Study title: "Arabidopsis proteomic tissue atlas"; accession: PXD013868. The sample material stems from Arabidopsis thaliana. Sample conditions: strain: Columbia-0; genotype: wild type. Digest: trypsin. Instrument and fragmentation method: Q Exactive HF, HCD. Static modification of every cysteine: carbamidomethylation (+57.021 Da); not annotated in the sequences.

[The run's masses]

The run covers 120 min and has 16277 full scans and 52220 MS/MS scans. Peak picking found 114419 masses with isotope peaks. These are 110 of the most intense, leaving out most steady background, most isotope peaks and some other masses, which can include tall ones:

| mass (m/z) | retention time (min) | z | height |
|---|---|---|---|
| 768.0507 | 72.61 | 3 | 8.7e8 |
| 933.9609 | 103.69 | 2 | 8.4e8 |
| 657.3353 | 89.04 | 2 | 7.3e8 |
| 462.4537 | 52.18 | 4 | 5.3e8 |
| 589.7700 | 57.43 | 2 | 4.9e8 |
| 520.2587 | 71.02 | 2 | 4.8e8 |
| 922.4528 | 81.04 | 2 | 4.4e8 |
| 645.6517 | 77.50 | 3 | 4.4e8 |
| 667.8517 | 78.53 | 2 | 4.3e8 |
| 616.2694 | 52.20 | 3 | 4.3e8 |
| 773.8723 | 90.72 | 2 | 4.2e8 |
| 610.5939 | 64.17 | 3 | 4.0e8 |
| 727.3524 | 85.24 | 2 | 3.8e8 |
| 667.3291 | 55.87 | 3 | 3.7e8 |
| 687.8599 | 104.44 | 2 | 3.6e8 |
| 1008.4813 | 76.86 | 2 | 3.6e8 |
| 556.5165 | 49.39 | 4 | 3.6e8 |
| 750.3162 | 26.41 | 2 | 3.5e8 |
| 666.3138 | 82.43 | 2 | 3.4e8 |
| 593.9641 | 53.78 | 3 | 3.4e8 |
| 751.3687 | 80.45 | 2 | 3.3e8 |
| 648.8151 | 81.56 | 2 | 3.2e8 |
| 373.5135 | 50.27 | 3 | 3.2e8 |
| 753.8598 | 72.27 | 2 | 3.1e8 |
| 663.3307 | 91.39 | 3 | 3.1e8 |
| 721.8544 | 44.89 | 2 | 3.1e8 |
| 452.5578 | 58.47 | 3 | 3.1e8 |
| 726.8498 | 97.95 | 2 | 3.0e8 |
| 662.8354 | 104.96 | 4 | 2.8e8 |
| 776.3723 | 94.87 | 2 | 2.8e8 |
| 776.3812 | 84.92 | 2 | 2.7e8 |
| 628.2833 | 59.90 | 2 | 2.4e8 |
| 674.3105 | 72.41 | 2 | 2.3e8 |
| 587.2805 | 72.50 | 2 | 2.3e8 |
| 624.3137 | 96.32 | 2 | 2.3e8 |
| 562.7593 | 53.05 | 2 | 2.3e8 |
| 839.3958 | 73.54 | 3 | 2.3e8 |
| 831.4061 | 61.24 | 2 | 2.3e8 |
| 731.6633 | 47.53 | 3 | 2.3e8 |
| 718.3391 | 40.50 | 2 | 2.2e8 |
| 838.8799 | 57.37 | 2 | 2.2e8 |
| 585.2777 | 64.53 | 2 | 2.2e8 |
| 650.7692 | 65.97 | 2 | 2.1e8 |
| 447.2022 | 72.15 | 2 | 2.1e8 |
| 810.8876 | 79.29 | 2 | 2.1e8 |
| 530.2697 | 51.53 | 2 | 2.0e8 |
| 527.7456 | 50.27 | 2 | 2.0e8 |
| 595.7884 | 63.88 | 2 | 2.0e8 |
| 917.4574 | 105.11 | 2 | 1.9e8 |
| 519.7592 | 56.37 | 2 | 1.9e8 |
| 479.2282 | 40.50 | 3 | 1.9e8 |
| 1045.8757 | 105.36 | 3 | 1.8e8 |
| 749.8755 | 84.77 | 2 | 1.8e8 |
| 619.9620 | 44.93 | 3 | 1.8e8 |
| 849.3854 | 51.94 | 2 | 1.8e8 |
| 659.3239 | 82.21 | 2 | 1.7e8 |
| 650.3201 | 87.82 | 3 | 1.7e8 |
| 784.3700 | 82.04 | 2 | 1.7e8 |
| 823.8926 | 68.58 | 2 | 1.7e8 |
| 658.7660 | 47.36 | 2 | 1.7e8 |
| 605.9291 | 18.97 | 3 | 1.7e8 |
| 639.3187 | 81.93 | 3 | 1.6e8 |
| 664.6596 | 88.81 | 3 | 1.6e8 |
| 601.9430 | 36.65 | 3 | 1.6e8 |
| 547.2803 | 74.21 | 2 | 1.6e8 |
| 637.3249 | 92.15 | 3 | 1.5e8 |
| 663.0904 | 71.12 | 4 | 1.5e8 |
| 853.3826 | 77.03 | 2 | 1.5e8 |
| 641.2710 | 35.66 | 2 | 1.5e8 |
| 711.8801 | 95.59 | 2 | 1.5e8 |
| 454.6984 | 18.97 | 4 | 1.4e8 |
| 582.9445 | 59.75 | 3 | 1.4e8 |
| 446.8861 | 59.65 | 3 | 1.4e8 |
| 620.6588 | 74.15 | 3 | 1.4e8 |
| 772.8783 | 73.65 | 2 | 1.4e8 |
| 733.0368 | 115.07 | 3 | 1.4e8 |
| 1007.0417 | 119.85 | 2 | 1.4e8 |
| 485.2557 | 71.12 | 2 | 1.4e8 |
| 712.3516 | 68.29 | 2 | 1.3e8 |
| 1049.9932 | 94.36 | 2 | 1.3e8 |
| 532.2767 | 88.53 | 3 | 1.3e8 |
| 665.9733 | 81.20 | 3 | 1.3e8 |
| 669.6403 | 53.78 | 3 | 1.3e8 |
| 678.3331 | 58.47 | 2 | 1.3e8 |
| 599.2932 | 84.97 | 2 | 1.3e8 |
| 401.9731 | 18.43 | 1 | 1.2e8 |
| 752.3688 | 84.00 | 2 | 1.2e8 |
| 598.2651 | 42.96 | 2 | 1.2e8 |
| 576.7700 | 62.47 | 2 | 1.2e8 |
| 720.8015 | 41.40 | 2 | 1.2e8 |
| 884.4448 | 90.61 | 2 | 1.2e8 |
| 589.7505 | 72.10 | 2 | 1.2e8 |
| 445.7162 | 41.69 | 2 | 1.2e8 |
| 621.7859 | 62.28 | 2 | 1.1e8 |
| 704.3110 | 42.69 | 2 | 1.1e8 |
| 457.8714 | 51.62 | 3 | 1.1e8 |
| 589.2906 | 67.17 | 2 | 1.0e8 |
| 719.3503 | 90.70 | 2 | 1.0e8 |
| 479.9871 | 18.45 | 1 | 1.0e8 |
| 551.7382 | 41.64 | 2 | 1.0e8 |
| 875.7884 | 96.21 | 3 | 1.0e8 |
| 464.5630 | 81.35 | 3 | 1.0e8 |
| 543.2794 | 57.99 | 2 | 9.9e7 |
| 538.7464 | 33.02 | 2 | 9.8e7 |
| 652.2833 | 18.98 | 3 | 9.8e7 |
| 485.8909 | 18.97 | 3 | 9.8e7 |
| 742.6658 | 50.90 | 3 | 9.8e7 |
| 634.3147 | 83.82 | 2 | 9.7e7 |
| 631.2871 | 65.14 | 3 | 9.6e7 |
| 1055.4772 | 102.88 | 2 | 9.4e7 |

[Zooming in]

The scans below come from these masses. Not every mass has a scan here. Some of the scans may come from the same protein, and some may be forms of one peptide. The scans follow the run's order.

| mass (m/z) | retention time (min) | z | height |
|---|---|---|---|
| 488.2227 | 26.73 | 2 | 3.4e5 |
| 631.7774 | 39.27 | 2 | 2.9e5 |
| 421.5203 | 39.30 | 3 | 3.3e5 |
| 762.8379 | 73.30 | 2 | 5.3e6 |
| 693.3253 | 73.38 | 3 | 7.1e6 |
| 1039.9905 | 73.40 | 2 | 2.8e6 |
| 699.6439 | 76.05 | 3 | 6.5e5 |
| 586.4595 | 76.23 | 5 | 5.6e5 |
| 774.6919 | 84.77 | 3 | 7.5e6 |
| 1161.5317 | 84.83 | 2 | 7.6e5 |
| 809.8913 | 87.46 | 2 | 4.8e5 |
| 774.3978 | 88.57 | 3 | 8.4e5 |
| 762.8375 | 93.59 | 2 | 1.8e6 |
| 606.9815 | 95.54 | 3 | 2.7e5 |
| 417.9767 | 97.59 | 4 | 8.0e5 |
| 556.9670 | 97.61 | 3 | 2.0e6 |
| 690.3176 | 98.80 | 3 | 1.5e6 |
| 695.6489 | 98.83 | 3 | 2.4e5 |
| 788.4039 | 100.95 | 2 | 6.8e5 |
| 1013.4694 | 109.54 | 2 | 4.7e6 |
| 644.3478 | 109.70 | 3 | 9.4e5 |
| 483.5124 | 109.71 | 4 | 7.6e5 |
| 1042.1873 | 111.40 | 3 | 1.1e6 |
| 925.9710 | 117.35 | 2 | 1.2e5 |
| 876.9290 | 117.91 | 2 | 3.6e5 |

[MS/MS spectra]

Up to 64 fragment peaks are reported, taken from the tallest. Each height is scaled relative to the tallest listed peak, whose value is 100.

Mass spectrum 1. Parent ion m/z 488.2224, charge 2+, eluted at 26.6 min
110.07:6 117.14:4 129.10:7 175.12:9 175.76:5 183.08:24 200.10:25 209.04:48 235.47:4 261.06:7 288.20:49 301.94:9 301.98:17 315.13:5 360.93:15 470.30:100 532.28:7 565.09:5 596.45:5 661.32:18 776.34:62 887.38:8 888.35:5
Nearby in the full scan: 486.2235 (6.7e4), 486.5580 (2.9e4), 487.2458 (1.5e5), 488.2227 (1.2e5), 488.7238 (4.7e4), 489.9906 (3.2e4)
Fragment assignments:
y1	175.12
b2-17	183.08
b2	200.10
y2	288.20
b3	315.13
y4	532.28
y5	661.32
y6	776.34
y7-17	887.38
Interpretation: AQDEEDLR
How sure: 99%
Close rivals: n/a
Protein: Probable methyltransferase PMT1 (At3g23300, Q8H118) (or a close relative)

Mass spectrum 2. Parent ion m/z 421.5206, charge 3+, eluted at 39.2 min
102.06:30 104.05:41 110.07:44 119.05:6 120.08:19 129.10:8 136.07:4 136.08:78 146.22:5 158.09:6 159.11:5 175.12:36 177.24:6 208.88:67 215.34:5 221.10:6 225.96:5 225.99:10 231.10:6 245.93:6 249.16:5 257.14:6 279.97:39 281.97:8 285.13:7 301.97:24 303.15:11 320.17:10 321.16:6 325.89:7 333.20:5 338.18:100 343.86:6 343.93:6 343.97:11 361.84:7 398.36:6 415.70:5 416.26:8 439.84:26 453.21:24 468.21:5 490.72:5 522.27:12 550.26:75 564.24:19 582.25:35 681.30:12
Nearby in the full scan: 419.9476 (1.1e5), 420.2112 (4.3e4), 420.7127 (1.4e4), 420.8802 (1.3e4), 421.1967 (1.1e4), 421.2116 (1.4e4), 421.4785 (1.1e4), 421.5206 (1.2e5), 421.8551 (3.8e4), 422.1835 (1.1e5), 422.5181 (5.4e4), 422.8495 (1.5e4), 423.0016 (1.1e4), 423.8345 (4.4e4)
Fragment assignments:
immonium E	102.06
immonium M	104.05
immonium Y	136.08
y1-17	158.09
y1	175.12
int(TE)	231.10
b2-17	303.15
b2	320.17
y2-17	321.16
y2	338.18
y3	453.21
a4	522.27
b4	550.26
y4-18	564.24
y4	582.25
b5	681.30
Interpretation: YRTEMEDYR
How sure: 99%
Close rivals: n/a
Protein: High mobility group B protein 15 (HMGB15, Q9MAT6)

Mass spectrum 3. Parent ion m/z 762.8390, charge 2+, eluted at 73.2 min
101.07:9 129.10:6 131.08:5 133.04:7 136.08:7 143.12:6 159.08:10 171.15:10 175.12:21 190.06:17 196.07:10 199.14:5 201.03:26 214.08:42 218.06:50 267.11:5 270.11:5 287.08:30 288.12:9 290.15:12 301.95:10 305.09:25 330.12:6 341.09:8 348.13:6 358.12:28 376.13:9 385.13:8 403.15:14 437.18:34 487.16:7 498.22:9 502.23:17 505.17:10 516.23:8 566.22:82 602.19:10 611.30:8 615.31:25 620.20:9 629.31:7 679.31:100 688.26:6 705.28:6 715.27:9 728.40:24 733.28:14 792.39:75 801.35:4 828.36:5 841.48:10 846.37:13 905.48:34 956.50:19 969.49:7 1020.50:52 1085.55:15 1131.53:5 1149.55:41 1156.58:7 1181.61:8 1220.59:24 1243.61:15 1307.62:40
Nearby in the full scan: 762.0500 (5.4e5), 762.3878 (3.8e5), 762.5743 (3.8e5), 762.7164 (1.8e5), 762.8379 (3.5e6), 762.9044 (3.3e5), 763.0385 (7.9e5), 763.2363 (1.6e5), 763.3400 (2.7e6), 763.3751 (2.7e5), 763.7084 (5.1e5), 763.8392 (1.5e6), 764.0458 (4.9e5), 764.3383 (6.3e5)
Fragment assignments:
int(SA-28)	131.08
immonium C(cam)	133.04
int(SA)	159.08
y1	175.12
a2	190.06
b2	218.06
int(SAE-18)	270.11
b3-18	287.08
int(SAE)	288.12
y2	290.15
b3	305.09
b4-18	358.12
b4	376.13
int(SAED)	403.15
y3	437.18
b5-18	487.16
y4-64	502.23
b5	505.17
y4	566.22
b6-18	602.19
y5-64	615.31
b6	620.20
y5	679.31
a7	705.28
b7-18	715.27
y6-64	728.40
b7	733.28
y6	792.39
b8-18	828.36
y7-64	841.48
b8	846.37
y7	905.48
y8-64	956.50
y8	1020.50
y9-64	1085.55
y9-18	1131.53
y9	1149.55
y10	1220.59
y11-64	1243.61
y11	1307.62
Interpretation: GCSAEDLLLEM[+15.9949]DR
How sure: 50%
Close rivals: GCSAEDLLIEM[+15.9949]DR 50%
I/L variants: identical fragment masses.
Protein: Probable methyltransferase PMT1 (At3g23300, Q8H118) (or a close relative)

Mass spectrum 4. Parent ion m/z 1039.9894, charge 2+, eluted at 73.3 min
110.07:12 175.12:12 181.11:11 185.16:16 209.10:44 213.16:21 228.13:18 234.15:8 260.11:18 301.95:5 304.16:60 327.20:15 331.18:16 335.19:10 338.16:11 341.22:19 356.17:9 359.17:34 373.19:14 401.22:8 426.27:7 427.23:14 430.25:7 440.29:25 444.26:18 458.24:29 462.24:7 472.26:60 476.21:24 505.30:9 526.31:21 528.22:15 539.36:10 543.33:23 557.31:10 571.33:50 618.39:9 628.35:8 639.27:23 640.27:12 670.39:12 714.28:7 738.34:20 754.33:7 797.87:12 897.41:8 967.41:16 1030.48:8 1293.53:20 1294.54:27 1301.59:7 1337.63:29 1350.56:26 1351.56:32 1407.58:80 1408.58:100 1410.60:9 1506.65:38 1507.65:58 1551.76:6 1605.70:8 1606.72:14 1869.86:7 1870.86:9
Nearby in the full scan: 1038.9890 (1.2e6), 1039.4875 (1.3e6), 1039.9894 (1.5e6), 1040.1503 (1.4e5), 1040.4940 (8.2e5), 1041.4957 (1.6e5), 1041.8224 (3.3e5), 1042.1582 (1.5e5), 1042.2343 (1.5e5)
Fragment assignments:
immonium H	110.07
a2	181.11
b2	209.10
y2	234.15
y3	335.19
b3-18	338.16
b3	356.17
y5	505.30
b5	528.22
y6	618.39
b7	714.28
precursor-18(2+)	1030.48
y18	1869.86
y18 isotope	1870.86
Interpretation: HAFGDGESESTLNDLGLTSK with an M+1 precursor
How sure: 85%
Close rivals: none of these 15%
Protein: Plant UBX domain-containing protein 8 (PUX8, F4JPR7)

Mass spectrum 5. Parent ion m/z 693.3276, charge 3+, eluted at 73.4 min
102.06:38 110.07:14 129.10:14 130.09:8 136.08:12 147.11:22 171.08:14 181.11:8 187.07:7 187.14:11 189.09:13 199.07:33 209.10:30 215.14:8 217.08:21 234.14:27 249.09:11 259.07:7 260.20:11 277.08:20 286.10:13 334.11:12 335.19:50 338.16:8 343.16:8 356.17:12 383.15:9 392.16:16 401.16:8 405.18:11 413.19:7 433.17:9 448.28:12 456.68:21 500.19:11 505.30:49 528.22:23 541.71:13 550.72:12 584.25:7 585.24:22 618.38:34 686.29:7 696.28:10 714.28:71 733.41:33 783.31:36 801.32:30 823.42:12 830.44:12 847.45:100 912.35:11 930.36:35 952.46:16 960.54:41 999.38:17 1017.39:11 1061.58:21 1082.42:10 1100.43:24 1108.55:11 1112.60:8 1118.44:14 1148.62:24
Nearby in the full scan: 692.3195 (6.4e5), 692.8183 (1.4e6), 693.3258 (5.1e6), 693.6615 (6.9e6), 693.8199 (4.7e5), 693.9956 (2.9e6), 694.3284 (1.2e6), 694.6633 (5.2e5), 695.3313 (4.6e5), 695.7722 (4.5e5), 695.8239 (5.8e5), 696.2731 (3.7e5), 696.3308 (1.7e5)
Fragment assignments:
immonium E	102.06
immonium H	110.07
y1-18	129.10
y1-17	130.09
y1	147.11
int(ST-18)	171.08
a2	181.11
int(GE)	187.07
int(TL-28)	187.14
int(ST)	189.09
int(ES-18)	199.07
b2	209.10
int(TL)	215.14
int(ES)	217.08
y2	234.14
y3	335.19
b3-18	338.16
int(LND)	343.16
b3	356.17
b8-18(2+)	392.16
b8(2+)	401.16
b4	413.19
y4	448.28
b9-18(2+)	456.68
b10-18(2+)	500.19
y5	505.30
b5	528.22
b11-18(2+)	550.72
b6	585.24
y6	618.38
a7	686.29
b7-18	696.28
b7	714.28
y7	733.41
b8-18	783.31
b8	801.32
y8	847.45
b9-18	912.35
b9	930.36
y9	960.54
b10-18	999.38
b10	1017.39
y10	1061.58
b11-18	1100.43
b11	1118.44
y11	1148.62
Interpretation: HAFGDGESESTLNDLGLTSK
How sure: 99%
Close rivals: n/a
Protein: Plant UBX domain-containing protein 8 (PUX8, F4JPR7)
Probable co-eluting peptide: M[+15.9949]EGVESFDVDIK, 2+, precursor 692.82. Ions: y2 260.20, b2 277.08, b3 334.11, b4 433.17, y7 823.42, y8 952.46, y10 1108.55

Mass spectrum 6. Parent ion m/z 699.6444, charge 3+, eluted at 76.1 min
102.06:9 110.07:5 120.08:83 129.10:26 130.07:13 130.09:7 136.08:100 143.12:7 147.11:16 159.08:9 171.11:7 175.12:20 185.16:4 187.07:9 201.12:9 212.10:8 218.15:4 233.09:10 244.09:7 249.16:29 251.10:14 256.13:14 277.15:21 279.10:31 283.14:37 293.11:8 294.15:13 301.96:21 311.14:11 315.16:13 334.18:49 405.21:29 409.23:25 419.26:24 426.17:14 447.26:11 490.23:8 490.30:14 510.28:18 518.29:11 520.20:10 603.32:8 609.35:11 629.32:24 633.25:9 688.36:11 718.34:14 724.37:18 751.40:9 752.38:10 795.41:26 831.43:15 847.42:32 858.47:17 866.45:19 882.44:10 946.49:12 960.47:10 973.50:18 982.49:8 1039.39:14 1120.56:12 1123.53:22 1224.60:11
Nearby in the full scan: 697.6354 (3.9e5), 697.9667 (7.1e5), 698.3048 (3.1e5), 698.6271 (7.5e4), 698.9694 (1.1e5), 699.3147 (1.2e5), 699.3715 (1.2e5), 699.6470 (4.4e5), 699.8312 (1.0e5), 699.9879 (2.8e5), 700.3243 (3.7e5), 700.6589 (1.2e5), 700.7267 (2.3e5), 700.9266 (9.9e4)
Fragment assignments:
immonium H	110.07
immonium F	120.08
immonium Y	136.08
y1	175.12
a2	283.14
b2	311.14
y3	409.23
b3	426.17
y4	510.28
y5	609.35
y6	724.37
y7	795.41
y8	866.45
Interpretation: FYDMDNSPNFAADVTPHR
How sure: 99%
Close rivals: n/a
Protein: Chromatin-remodeling ATPase INO80 (INO80, Q8RXS6)

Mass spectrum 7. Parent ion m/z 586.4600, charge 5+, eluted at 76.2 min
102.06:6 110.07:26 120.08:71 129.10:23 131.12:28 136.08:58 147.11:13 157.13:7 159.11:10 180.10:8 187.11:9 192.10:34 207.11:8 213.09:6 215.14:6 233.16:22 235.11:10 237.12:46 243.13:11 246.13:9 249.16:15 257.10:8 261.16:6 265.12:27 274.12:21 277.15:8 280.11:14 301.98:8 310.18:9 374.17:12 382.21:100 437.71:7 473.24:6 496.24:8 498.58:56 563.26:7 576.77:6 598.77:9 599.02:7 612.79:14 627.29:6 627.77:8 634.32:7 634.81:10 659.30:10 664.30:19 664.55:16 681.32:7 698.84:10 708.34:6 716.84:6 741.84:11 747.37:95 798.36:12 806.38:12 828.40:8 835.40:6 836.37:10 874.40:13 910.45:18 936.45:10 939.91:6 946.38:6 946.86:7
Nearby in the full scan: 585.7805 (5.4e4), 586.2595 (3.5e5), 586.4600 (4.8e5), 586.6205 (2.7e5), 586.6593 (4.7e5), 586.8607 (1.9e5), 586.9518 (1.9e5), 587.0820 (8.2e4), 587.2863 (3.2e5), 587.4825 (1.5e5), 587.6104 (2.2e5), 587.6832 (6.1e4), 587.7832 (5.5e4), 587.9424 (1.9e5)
Fragment assignments:
immonium E	102.06
immonium H	110.07
immonium F	120.08
immonium Y	136.08
a2	246.13
b2	274.12
y6(2+)	382.21
y9(2+)	563.26
y10(2+)	612.79
y11(2+)	681.32
y12-17(2+)	708.34
y12(2+)	716.84
y22(3+)	836.37
y15(2+)	874.40
y16(2+)	939.91
Interpretation: LCFDGGYHVMDEAAHVCSDYRPTAR with an M+1 precursor
How sure: 90%
Close rivals: n/a
Protein: anthranilate phosphoribosyltransferase (AT9943_LOCUS19440, A0A7G2FDD9)

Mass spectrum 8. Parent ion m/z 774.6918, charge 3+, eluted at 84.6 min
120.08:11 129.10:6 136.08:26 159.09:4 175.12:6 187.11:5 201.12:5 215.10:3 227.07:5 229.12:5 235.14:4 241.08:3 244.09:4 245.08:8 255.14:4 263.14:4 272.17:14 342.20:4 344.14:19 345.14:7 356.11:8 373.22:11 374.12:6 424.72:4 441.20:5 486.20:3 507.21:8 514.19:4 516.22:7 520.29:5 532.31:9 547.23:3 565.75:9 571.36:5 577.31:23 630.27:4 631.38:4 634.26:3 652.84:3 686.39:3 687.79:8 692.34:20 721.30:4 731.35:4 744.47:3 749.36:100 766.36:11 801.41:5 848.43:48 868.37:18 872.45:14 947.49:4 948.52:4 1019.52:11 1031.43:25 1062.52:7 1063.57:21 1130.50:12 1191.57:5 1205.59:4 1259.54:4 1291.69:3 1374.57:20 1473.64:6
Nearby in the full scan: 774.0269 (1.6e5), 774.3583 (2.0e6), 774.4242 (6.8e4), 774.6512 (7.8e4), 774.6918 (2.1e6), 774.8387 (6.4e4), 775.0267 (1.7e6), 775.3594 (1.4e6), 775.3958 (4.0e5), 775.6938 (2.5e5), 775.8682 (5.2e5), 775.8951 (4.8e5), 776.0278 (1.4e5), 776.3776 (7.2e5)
Fragment assignments:
immonium F	120.08
immonium Y	136.08
y1	175.12
int(DV-28)	187.11
int(VE-28)	201.12
int(DV)	215.10
int(ED-18)	227.07
int(VE)	229.12
int(YV-28)	235.14
int(ED)	245.08
y2-17	255.14
int(YV)	263.14
y2	272.17
int(VED)	344.14
y3	373.22
y8(2+)	424.72
int(YVED)	507.21
b9(2+)	516.22
y4	520.29
b5	547.23
b10(2+)	565.75
y5	577.31
b11(2+)	630.27
b6	634.26
b12(2+)	687.79
y6	692.34
b7	721.30
y7-18	731.35
y7	749.36
y8	848.43
b8	868.37
y9	947.49
b9	1031.43
y10	1062.52
b10	1130.50
y11	1191.57
b11	1259.54
b12	1374.57
b13	1473.64
Interpretation: KDDTSSSFYVEDVVGN[+0.9840]GFTPR with an M+1 precursor
How sure: 90%
Close rivals: n/a
Protein: Probable methyltransferase PMT1 (At3g23300, Q8H118)

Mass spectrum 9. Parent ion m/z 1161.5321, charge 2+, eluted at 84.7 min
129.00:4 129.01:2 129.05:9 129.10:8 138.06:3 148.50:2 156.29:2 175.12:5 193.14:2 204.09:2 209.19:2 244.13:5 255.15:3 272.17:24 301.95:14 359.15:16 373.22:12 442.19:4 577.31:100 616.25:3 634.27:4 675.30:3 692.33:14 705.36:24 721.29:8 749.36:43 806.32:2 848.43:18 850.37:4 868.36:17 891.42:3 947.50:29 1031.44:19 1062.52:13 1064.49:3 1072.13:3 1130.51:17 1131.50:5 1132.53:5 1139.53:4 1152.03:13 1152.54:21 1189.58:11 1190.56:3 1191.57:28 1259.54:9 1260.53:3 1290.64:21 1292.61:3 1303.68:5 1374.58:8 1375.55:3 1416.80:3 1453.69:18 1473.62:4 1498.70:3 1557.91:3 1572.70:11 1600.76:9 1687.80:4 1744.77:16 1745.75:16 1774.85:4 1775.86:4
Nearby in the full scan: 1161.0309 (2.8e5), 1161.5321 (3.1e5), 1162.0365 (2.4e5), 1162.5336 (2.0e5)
Fragment assignments:
y1	175.12
b2	244.13
y2-17	255.15
y2	272.17
b3	359.15
y3	373.22
b4-18	442.19
y5	577.31
b6-18	616.25
b6	634.27
y6-17	675.30
y6	692.33
b7	721.29
y7	749.36
y8	848.43
b8-18	850.37
b8	868.36
y9	947.50
b9	1031.44
y10	1062.52
b10	1130.51
precursor-18(2+)	1152.03
precursor-17(2+)	1152.54
y11	1191.57
b11	1259.54
y12	1290.64
b12	1374.58
y13	1453.69
b13	1473.62
b14	1572.70
y14	1600.76
y15	1687.80
b16	1744.77
y16	1774.85
y16 isotope	1775.86
Interpretation: KDDTSSSFYVEDVVGN[+0.9840]GFTPR with an M+1 precursor
How sure: 90%
Close rivals: n/a
Protein: Probable methyltransferase PMT1 (At3g23300, Q8H118)

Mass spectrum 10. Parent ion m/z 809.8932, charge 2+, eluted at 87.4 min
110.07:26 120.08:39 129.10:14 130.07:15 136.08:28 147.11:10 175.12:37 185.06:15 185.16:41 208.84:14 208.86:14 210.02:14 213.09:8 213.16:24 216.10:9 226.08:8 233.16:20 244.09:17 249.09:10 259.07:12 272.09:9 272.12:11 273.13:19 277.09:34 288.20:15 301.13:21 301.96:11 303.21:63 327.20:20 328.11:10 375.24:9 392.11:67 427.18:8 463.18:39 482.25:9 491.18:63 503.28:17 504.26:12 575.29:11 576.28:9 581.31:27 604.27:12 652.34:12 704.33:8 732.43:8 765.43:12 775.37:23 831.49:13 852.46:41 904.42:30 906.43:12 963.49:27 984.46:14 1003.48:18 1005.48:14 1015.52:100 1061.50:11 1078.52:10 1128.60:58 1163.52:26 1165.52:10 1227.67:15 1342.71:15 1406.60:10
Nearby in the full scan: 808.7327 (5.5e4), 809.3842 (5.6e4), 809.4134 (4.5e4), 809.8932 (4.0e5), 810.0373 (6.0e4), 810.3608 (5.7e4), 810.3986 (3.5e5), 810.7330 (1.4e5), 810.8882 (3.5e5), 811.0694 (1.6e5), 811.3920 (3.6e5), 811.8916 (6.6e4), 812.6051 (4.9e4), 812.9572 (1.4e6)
Fragment assignments:
immonium Y	136.08
y1	175.12
b2-64	213.09
a2	249.09
b2-18	259.07
b2	277.09
y2	288.20
b3-64	328.11
y3	375.24
b3	392.11
b4-64	427.18
a4	463.18
b4	491.18
b5	604.27
y5	652.34
y6	765.43
y7	852.46
y8	1015.52
y9	1128.60
y10	1227.67
y11	1342.71
Interpretation: M[+15.9949]EDVIYSLNYSLR
How sure: 99%
Close rivals: n/a
Protein: Expressed protein (At2g44640, O80503)

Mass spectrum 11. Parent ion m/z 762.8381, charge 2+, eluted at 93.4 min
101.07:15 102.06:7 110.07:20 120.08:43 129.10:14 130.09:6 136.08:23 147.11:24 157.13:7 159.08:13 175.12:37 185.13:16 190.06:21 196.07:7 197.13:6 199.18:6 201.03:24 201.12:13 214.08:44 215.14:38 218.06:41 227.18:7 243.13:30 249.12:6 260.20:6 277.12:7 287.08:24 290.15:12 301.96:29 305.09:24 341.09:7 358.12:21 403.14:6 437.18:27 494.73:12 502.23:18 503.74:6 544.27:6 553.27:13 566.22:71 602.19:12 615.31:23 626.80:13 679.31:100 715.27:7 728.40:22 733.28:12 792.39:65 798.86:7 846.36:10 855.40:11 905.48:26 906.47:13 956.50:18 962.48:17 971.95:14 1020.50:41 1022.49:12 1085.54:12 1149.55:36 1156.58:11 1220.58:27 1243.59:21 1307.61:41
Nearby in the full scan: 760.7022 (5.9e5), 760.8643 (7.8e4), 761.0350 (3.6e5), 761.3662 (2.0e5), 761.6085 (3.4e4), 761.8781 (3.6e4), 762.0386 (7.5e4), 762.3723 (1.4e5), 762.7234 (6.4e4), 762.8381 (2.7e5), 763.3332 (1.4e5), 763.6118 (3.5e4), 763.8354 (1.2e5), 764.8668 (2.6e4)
Fragment assignments:
immonium E	102.06
int(SA)	159.08
y1	175.12
a2	190.06
int(LL-28)	199.18
int(LE-28)	215.14
b2	218.06
int(LL)	227.18
int(LE)	243.13
b3-18	287.08
y2	290.15
b3	305.09
b4-18	358.12
int(SAED)	403.14
y3	437.18
y4-64	502.23
y4	566.22
b6-18	602.19
y5-64	615.31
y5	679.31
b7-18	715.27
b7	733.28
y6	792.39
b8	846.36
y7	905.48
y8-64	956.50
y8	1020.50
y9	1149.55
y10-64	1156.58
y10	1220.58
y11	1307.61
Interpretation: GCSAEDLLLEM[+15.9949]DR
How sure: 50%
Close rivals: GCSAEDLLIEM[+15.9949]DR 50%
I/L variants: identical fragment masses.
Protein: Probable methyltransferase PMT1 (At3g23300, Q8H118) (or a close relative)

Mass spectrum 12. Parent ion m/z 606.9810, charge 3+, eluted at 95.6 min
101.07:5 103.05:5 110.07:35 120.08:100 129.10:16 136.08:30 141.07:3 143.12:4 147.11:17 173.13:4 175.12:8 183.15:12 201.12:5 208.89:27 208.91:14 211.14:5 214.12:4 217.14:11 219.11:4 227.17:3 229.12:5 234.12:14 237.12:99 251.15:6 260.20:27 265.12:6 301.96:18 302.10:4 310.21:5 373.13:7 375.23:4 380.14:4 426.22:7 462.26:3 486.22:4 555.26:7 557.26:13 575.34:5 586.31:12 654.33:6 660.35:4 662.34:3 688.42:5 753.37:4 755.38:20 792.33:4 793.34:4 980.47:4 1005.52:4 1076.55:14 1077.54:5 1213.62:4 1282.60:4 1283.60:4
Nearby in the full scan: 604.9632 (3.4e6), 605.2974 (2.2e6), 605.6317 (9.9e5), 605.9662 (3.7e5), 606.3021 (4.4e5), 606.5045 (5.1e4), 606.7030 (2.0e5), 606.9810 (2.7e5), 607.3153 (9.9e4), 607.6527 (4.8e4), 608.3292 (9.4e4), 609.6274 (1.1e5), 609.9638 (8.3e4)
Fragment assignments:
immonium H	110.07
y1-18	129.10
immonium Y	136.08
y1	147.11
int(IS-28)	173.13
int(IS)	201.12
int(LL)	227.17
int(DL)	229.12
a2	237.12
int(LH)	251.15
y2	260.20
b2	265.12
y3	375.23
b3	380.14
y4	462.26
b9-18(2+)	557.26
y5	575.34
y6	688.42
y8	1005.52
y9	1076.55
y10	1213.62
Interpretation: TYDLLHAW[+15.9949]DIISDIK
How sure: 75%
Close rivals: none of these 25%
Protein: Probable methyltransferase PMT1 (At3g23300, Q8H118) (or a close relative), if the peptide is right

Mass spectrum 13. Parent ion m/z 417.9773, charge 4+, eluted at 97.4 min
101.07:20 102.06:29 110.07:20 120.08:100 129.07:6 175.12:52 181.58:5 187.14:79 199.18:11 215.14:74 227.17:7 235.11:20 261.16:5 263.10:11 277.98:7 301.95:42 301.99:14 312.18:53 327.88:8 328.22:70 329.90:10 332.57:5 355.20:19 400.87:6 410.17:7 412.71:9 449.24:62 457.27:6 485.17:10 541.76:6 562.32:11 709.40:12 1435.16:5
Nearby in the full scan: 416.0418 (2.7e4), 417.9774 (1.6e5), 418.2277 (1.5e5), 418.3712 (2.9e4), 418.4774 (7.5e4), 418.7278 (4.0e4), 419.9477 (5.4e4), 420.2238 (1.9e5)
Fragment assignments:
immonium Q	101.07
immonium E	102.06
immonium H	110.07
immonium F	120.08
y1	175.12
a2	187.14
int(LL-28)	199.18
b2	215.14
int(LL)	227.17
int(FD-28)	235.11
int(FL)	261.16
int(FD)	263.10
y2	312.18
b3	328.22
y5(2+)	355.20
y6(2+)	412.71
y3	449.24
y8-17(2+)	541.76
y4	562.32
y5	709.40
Interpretation: TLLLEQFDFLHHR
How sure: 99%
Close rivals: n/a
Protein: Probable sarcosine oxidase (At2g24580, Q9SJA7)

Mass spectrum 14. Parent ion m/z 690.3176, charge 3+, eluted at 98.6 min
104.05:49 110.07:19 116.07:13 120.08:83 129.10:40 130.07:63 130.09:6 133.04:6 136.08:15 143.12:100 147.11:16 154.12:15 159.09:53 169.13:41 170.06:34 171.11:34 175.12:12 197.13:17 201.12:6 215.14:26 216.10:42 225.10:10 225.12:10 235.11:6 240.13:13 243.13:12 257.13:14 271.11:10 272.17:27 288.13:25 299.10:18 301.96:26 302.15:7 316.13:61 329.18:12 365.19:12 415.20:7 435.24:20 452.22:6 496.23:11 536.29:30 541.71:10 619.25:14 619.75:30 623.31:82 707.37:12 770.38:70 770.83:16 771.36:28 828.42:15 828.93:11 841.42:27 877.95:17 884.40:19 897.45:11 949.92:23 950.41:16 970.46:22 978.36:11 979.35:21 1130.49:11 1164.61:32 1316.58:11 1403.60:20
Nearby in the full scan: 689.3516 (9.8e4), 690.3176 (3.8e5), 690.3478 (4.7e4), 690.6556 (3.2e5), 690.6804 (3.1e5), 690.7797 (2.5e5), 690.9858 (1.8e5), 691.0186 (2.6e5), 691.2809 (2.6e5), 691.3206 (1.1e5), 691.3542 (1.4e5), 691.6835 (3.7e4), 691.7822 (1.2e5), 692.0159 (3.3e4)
Fragment assignments:
immonium M	104.05
immonium H	110.07
immonium F	120.08
immonium C(cam)	133.04
immonium Y	136.08
a2	143.12
immonium W	159.09
b2	171.11
y1	175.12
int(HS)	225.10
int(FS)	235.11
y2	272.17
b3	302.15
int(GAVH)	365.19
y3	435.24
y4	536.29
y5	623.31
y6	770.38
y12(2+)	770.83
y7	841.42
y15(2+)	884.40
y16(2+)	949.92
y8	970.46
y9	1130.49
y10	1316.58
y11	1403.60
Interpretation: GLMGAVHSWCEAFSTYPR
How sure: 99%
Close rivals: n/a
Protein: Probable methyltransferase PMT1 (At3g23300, Q8H118) (or a close relative)

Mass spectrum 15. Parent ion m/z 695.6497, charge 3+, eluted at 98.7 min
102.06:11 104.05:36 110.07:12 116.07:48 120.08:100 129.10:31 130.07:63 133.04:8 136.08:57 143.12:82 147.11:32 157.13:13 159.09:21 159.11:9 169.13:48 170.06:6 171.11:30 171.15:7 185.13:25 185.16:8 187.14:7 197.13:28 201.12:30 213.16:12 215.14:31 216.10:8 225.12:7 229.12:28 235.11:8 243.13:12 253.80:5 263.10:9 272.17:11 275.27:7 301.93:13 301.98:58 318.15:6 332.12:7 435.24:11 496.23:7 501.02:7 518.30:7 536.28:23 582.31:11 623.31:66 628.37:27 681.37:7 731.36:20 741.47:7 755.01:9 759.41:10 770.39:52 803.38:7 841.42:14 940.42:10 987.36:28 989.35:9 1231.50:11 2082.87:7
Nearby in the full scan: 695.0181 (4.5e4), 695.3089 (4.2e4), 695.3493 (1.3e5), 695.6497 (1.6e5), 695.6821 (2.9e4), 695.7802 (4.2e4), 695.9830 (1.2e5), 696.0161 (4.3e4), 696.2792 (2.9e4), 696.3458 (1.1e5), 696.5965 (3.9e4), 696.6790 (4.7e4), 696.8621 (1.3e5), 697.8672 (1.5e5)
Against scan 14, this peptide measures about 16.00 Da heavier. Recurring here: that scan's b2, y2, y3, y4, y5, y6 and y7. Moved by the same mass: scan 14's b3 to 318.15.
Fragment assignments:
immonium E	102.06
immonium M	104.05
immonium H	110.07
immonium F	120.08
immonium C(cam)	133.04
immonium Y	136.08
a2	143.12
immonium W	159.09
b2	171.11
int(FS)	235.11
y2	272.17
b3	318.15
y3	435.24
y4	536.28
y5	623.31
y6	770.39
y7	841.42
Interpretation: GLM[+15.9949]GAVHSWCEAFSTYPR
How sure: 90%
Close rivals: n/a
Protein: Probable methyltransferase PMT1 (At3g23300, Q8H118) (or a close relative)

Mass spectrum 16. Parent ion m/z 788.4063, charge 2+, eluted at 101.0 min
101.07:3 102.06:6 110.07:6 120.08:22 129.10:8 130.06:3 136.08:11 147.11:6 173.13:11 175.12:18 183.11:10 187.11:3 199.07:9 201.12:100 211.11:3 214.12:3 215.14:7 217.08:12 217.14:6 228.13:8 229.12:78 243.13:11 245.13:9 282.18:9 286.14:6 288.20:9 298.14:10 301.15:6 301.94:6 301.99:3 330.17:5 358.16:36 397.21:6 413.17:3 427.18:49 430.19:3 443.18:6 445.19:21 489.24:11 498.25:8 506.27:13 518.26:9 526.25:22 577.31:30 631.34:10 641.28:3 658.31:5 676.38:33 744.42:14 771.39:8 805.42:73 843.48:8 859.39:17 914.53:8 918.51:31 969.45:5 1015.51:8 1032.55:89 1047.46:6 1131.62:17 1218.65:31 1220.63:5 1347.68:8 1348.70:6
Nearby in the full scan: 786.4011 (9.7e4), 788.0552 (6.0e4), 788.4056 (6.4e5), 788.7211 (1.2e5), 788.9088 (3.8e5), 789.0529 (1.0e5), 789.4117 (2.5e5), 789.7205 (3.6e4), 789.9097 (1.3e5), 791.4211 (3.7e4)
Fragment assignments: none
Interpretation: no confident match

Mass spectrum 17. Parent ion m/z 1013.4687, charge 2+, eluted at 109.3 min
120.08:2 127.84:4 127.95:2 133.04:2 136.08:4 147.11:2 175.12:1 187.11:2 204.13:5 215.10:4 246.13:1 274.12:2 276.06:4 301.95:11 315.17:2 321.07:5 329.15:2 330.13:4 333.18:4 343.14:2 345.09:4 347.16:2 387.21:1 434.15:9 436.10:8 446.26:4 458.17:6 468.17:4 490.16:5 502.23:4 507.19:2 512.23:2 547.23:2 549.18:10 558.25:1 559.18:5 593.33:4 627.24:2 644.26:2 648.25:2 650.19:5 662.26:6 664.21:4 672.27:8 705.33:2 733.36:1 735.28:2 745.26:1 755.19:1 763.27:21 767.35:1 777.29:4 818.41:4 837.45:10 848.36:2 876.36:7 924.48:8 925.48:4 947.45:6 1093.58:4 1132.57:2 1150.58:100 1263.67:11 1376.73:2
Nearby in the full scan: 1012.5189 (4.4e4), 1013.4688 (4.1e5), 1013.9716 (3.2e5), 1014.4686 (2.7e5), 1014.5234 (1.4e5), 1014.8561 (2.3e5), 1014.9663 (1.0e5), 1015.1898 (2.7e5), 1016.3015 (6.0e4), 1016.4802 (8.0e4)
Fragment assignments:
immonium F	120.08
immonium C(cam)	133.04
y1	147.11
a2	187.11
y2	204.13
b2	215.10
int(CL-28)	246.13
int(CL)	274.12
int(DC)	276.06
y3-18	315.17
int(CC)	321.07
b3	330.13
y3	333.18
int(CLI)	387.21
int(CCL)	434.15
int(DCC)	436.10
y4	446.26
b4	490.16
int(CCLI)	547.23
int(DCCL)	549.18
y5	593.33
b5	650.19
int(PESPFF)	705.33
a6	735.28
b6-18	745.26
b6	763.27
y7	837.45
a7	848.36
b7	876.36
y8	924.48
y16-17(2+)	947.45
y10-18	1132.57
y10	1150.58
y11	1263.67
y12	1376.73
Interpretation: DVDCCLIPESPFFLEGK
How sure: 99%
Close rivals: n/a
Protein: ATP-dependent 6-phosphofructokinase 4, chloroplastic (PFK4, Q9FKG3)

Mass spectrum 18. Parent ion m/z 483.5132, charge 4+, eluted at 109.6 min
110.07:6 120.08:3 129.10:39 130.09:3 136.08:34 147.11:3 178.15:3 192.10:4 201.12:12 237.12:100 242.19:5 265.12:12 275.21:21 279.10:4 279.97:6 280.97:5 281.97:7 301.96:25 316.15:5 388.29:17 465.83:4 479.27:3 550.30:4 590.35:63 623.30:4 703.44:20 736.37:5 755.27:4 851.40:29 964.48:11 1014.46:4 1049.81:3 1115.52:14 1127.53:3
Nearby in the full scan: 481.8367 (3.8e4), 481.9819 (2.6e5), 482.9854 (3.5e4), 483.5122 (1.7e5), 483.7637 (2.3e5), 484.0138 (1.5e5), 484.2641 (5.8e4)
Fragment assignments:
immonium H	110.07
y1-18	129.10
y1-17	130.09
immonium Y	136.08
y1	147.11
int(IS)	201.12
a2	237.12
int(IK)	242.19
b2	265.12
y2	275.21
int(YD)	279.10
int(ISD)	316.15
y3	388.29
y5	590.35
y6	703.44
b9	1115.52
Interpretation: TYDLLHAWDIISDIKK
How sure: 90%
Close rivals: n/a
Protein: Probable methyltransferase PMT1 (At3g23300, Q8H118) (or a close relative)

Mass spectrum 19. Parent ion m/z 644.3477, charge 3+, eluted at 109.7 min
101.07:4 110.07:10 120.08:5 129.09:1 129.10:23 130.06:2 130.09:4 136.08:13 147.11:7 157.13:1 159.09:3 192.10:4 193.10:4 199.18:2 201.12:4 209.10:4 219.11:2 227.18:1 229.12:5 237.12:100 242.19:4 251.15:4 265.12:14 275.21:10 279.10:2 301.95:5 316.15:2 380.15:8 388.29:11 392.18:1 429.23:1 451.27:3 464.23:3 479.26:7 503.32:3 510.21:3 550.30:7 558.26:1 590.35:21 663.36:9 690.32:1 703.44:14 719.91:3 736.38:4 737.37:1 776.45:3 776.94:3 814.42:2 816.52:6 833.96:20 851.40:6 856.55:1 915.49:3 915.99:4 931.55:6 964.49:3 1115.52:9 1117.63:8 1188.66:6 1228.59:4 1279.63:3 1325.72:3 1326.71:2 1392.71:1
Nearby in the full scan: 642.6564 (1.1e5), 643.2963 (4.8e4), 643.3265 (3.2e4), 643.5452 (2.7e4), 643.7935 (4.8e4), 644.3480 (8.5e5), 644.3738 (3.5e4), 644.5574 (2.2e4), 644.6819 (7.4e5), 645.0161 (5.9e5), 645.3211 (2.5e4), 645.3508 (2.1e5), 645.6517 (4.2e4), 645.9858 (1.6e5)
The same neutral mass as scan 18, in a different charge state and at about the same time. Shared peaks include scan 18's b2, b9, y1, y2, y3, y5 and y6.
Fragment assignments:
immonium H	110.07
y1-18	129.10
y1-17	130.09
immonium Y	136.08
y1	147.11
immonium W	159.09
int(LL-28)	199.18
int(IS)	201.12
int(HA)	209.10
int(LL)	227.18
int(DL)	229.12
a2	237.12
int(IK)	242.19
int(LH)	251.15
b2	265.12
y2	275.21
int(YD)	279.10
int(ISD)	316.15
b3	380.15
y3	388.29
int(YDL)	392.18
int(DIIS)	429.23
int(DLLH)	479.26
y4	503.32
int(HAWD)	510.21
b9(2+)	558.26
y5	590.35
y11(2+)	663.36
y6	703.44
y12(2+)	719.91
y13(2+)	776.45
b7	814.42
y7	816.52
y14(2+)	833.96
y15(2+)	915.49
y15(2+) isotope	915.99
y8	931.55
b9	1115.52
y9	1117.63
y10	1188.66
b10	1228.59
y11	1325.72
Interpretation: TYDLLHAWDIISDIKK
How sure: 99%
Close rivals: n/a
Protein: Probable methyltransferase PMT1 (At3g23300, Q8H118) (or a close relative)

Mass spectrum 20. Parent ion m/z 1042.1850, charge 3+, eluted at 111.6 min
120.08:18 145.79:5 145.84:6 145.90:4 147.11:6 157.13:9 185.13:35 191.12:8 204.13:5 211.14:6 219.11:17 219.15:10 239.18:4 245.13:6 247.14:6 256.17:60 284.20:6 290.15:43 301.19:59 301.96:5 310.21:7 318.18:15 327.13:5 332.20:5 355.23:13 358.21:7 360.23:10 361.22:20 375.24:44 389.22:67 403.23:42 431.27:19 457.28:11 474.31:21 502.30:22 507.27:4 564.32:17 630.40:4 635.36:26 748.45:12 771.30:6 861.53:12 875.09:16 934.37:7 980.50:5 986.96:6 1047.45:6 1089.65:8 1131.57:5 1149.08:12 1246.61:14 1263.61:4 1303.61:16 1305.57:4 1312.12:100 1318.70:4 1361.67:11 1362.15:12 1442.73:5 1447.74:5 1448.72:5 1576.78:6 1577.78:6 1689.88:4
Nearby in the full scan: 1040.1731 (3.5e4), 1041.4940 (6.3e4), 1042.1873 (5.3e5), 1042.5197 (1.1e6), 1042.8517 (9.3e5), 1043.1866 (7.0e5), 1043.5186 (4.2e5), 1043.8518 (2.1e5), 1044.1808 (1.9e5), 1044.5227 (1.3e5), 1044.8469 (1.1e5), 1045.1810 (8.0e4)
Fragment assignments:
immonium F	120.08
y1	147.11
a2	157.13
b2	185.13
int(AF-28)	191.12
int(AF)	219.11
int(FV-28)	219.15
int(FV)	247.14
b3	256.17
int(AAF)	290.15
y6(2+)	318.18
int(PND)	327.13
int(LIAG)	355.23
y3	360.23
a4	375.24
int(AAFV)	389.22
b4	403.23
y8(2+)	431.27
a5	474.31
b5	502.30
y5	564.32
y6	635.36
y7	748.45
y8	861.53
y10	1089.65
y20(2+)	1149.08
y22(2+)	1263.61
y23-17(2+)	1303.61
y23(2+)	1312.12
y12	1318.70
y24(2+)	1361.67
y13	1447.74
y14	1576.78
y14 isotope	1577.78
y15	1689.88
Interpretation: IAAFVPNDGCLNYIEENDEVLIAGFGRK
How sure: 99%
Close rivals: n/a
Protein: Small ribosomal subunit protein uS12y (RPS23B, P49201) (or a close relative)

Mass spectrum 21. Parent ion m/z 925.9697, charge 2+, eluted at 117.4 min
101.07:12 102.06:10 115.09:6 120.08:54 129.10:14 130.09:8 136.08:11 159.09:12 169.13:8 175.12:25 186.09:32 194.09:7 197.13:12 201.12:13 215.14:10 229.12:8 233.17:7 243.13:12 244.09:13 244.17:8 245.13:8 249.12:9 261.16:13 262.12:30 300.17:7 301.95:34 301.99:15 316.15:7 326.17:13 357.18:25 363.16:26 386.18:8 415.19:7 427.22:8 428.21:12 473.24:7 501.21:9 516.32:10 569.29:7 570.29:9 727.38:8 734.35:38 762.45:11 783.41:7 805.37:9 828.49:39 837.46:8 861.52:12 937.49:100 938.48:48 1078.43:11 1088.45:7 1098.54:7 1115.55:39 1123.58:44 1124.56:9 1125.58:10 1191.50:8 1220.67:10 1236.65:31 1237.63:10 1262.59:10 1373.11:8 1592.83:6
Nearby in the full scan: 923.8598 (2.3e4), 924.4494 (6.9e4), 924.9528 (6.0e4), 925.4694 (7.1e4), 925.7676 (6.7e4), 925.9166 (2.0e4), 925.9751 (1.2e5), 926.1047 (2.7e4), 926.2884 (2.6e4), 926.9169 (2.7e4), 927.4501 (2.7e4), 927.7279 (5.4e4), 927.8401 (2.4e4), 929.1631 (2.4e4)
Fragment assignments:
immonium Q	101.07
immonium F	120.08
immonium W	159.09
y1	175.12
int(QDI)	357.18
b3	386.18
int(AQDI)	428.21
b4	501.21
y4	570.29
b6	727.38
y8	937.49
y9	1123.58
b9	1124.56
y10	1236.65
y13	1592.83
Interpretation: WAQDILWPNGVFFTR with an M+1 precursor
How sure: 99%
Close rivals: n/a
Protein: hypothetical protein (AT9943_LOCUS6838, A0A7G2E6M3)

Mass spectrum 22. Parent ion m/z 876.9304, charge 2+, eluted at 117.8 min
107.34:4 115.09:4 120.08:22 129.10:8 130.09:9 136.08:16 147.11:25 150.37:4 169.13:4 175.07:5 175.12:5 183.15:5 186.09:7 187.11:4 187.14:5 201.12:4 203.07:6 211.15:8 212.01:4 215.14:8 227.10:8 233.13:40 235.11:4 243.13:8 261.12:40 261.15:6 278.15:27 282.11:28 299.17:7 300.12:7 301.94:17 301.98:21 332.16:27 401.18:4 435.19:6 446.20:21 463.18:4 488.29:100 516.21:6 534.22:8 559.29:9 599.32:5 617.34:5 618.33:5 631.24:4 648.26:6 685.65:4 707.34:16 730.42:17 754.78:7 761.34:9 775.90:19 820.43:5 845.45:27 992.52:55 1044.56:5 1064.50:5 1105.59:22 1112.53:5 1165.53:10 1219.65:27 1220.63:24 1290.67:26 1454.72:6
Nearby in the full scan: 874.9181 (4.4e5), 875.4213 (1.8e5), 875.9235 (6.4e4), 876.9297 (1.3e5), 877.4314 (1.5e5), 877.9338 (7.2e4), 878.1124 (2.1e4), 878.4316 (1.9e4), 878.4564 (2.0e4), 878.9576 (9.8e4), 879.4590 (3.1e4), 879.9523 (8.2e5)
Fragment assignments:
immonium F	120.08
y1-18	129.10
y1-17	130.09
immonium Y	136.08
y1	147.11
a2	175.07
int(PL-28)	183.15
int(AN)	186.09
b2	203.07
int(PL)	211.15
int(LE-28)	215.14
int(EP)	227.10
int(YA)	235.11
int(LE)	243.13
y2-17	261.12
y2	278.15
b3-18	282.11
int(ANL)	299.17
b3	300.12
int(PYA)	332.16
a4	435.19
int(PYAN)	446.20
b4	463.18
y4	488.29
b5-18	516.21
b5	534.22
int(PYANL)	559.29
y5-18	599.32
y5	617.34
b6-17	631.24
b6	648.26
y6	730.42
b7	761.34
y13(2+)	775.90
y7	845.45
y8	992.52
y9	1105.59
y10	1219.65
y11	1290.67
Interpretation: DSPYANLFDLEPLMK
How sure: 99%
Close rivals: n/a
Protein: Chromatin-remodeling ATPase INO80 (INO80, Q8RXS6)

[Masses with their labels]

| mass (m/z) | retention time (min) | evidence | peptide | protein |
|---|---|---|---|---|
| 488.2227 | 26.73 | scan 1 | AQDEEDLR | At3g23300 (or a close relative) |
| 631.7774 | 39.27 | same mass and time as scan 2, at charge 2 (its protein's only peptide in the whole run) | YRTEMEDYR | HMGB15 (rests on one peptide) |
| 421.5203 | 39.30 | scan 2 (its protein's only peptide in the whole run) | YRTEMEDYR | HMGB15 (rests on one peptide) |
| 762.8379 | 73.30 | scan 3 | GCSAEDLLLEM[+15.9949]DR (I or L uncertain) | At3g23300 (or a close relative) |
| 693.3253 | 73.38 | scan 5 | HAFGDGESESTLNDLGLTSK | PUX8 |
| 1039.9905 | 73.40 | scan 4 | HAFGDGESESTLNDLGLTSK with an M+1 precursor | PUX8 |
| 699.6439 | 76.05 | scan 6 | FYDMDNSPNFAADVTPHR | INO80 |
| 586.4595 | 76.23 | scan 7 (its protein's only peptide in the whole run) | LCFDGGYHVMDEAAHVCSDYRPTAR with an M+1 precursor | anthranilate phosphoribosyltransferase (A0A7G2FDD9) (rests on one peptide) |
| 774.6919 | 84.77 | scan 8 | KDDTSSSFYVEDVVGN[+0.9840]GFTPR with an M+1 precursor | At3g23300 |
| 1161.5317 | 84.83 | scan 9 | KDDTSSSFYVEDVVGN[+0.9840]GFTPR with an M+1 precursor | At3g23300 |
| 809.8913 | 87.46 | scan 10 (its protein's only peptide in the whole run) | M[+15.9949]EDVIYSLNYSLR | Expressed protein (O80503) (rests on one peptide) |
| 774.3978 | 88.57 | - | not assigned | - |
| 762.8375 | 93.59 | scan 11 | GCSAEDLLLEM[+15.9949]DR (I or L uncertain) | At3g23300 (or a close relative) |
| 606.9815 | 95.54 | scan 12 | TYDLLHAW[+15.9949]DIISDIK (uncertain) | At3g23300 (or a close relative), if the peptide is right |
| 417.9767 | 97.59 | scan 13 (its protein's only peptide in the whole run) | TLLLEQFDFLHHR | At2g24580 (rests on one peptide) |
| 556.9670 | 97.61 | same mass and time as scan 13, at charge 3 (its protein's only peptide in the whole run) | TLLLEQFDFLHHR | At2g24580 (rests on one peptide) |
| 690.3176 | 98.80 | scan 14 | GLMGAVHSWCEAFSTYPR | At3g23300 (or a close relative) |
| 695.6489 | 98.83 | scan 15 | GLM[+15.9949]GAVHSWCEAFSTYPR | At3g23300 (or a close relative) |
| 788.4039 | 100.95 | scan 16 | not assigned | - |
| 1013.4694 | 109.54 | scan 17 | DVDCCLIPESPFFLEGK | PFK4 |
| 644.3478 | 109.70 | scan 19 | TYDLLHAWDIISDIKK | At3g23300 (or a close relative) |
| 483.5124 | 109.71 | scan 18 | TYDLLHAWDIISDIKK | At3g23300 (or a close relative) |
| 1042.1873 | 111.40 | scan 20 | IAAFVPNDGCLNYIEENDEVLIAGFGRK | RPS23B (or a close relative) |
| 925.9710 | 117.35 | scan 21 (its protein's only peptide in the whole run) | WAQDILWPNGVFFTR with an M+1 precursor | hypothetical protein (A0A7G2E6M3) (rests on one peptide) |
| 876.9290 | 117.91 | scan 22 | DSPYANLFDLEPLMK | INO80 |

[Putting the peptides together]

- Scans 1, 3, 8, 9, 11, 14, 15, 18 and 19: 5 peptides of Probable methyltransferase PMT1 (At3g23300, Q8H118). These scans cover residues 57-77, 317-324, 498-531 and 533-545 of its 611 residues. 4 of the peptides could also come from a close relative. Scan 12 may belong here too.
- Scans 6 and 22: 2 peptides of Chromatin-remodeling ATPase INO80 (INO80, Q8RXS6). These scans cover residues 10-24 and 147-164 of its 1507 residues.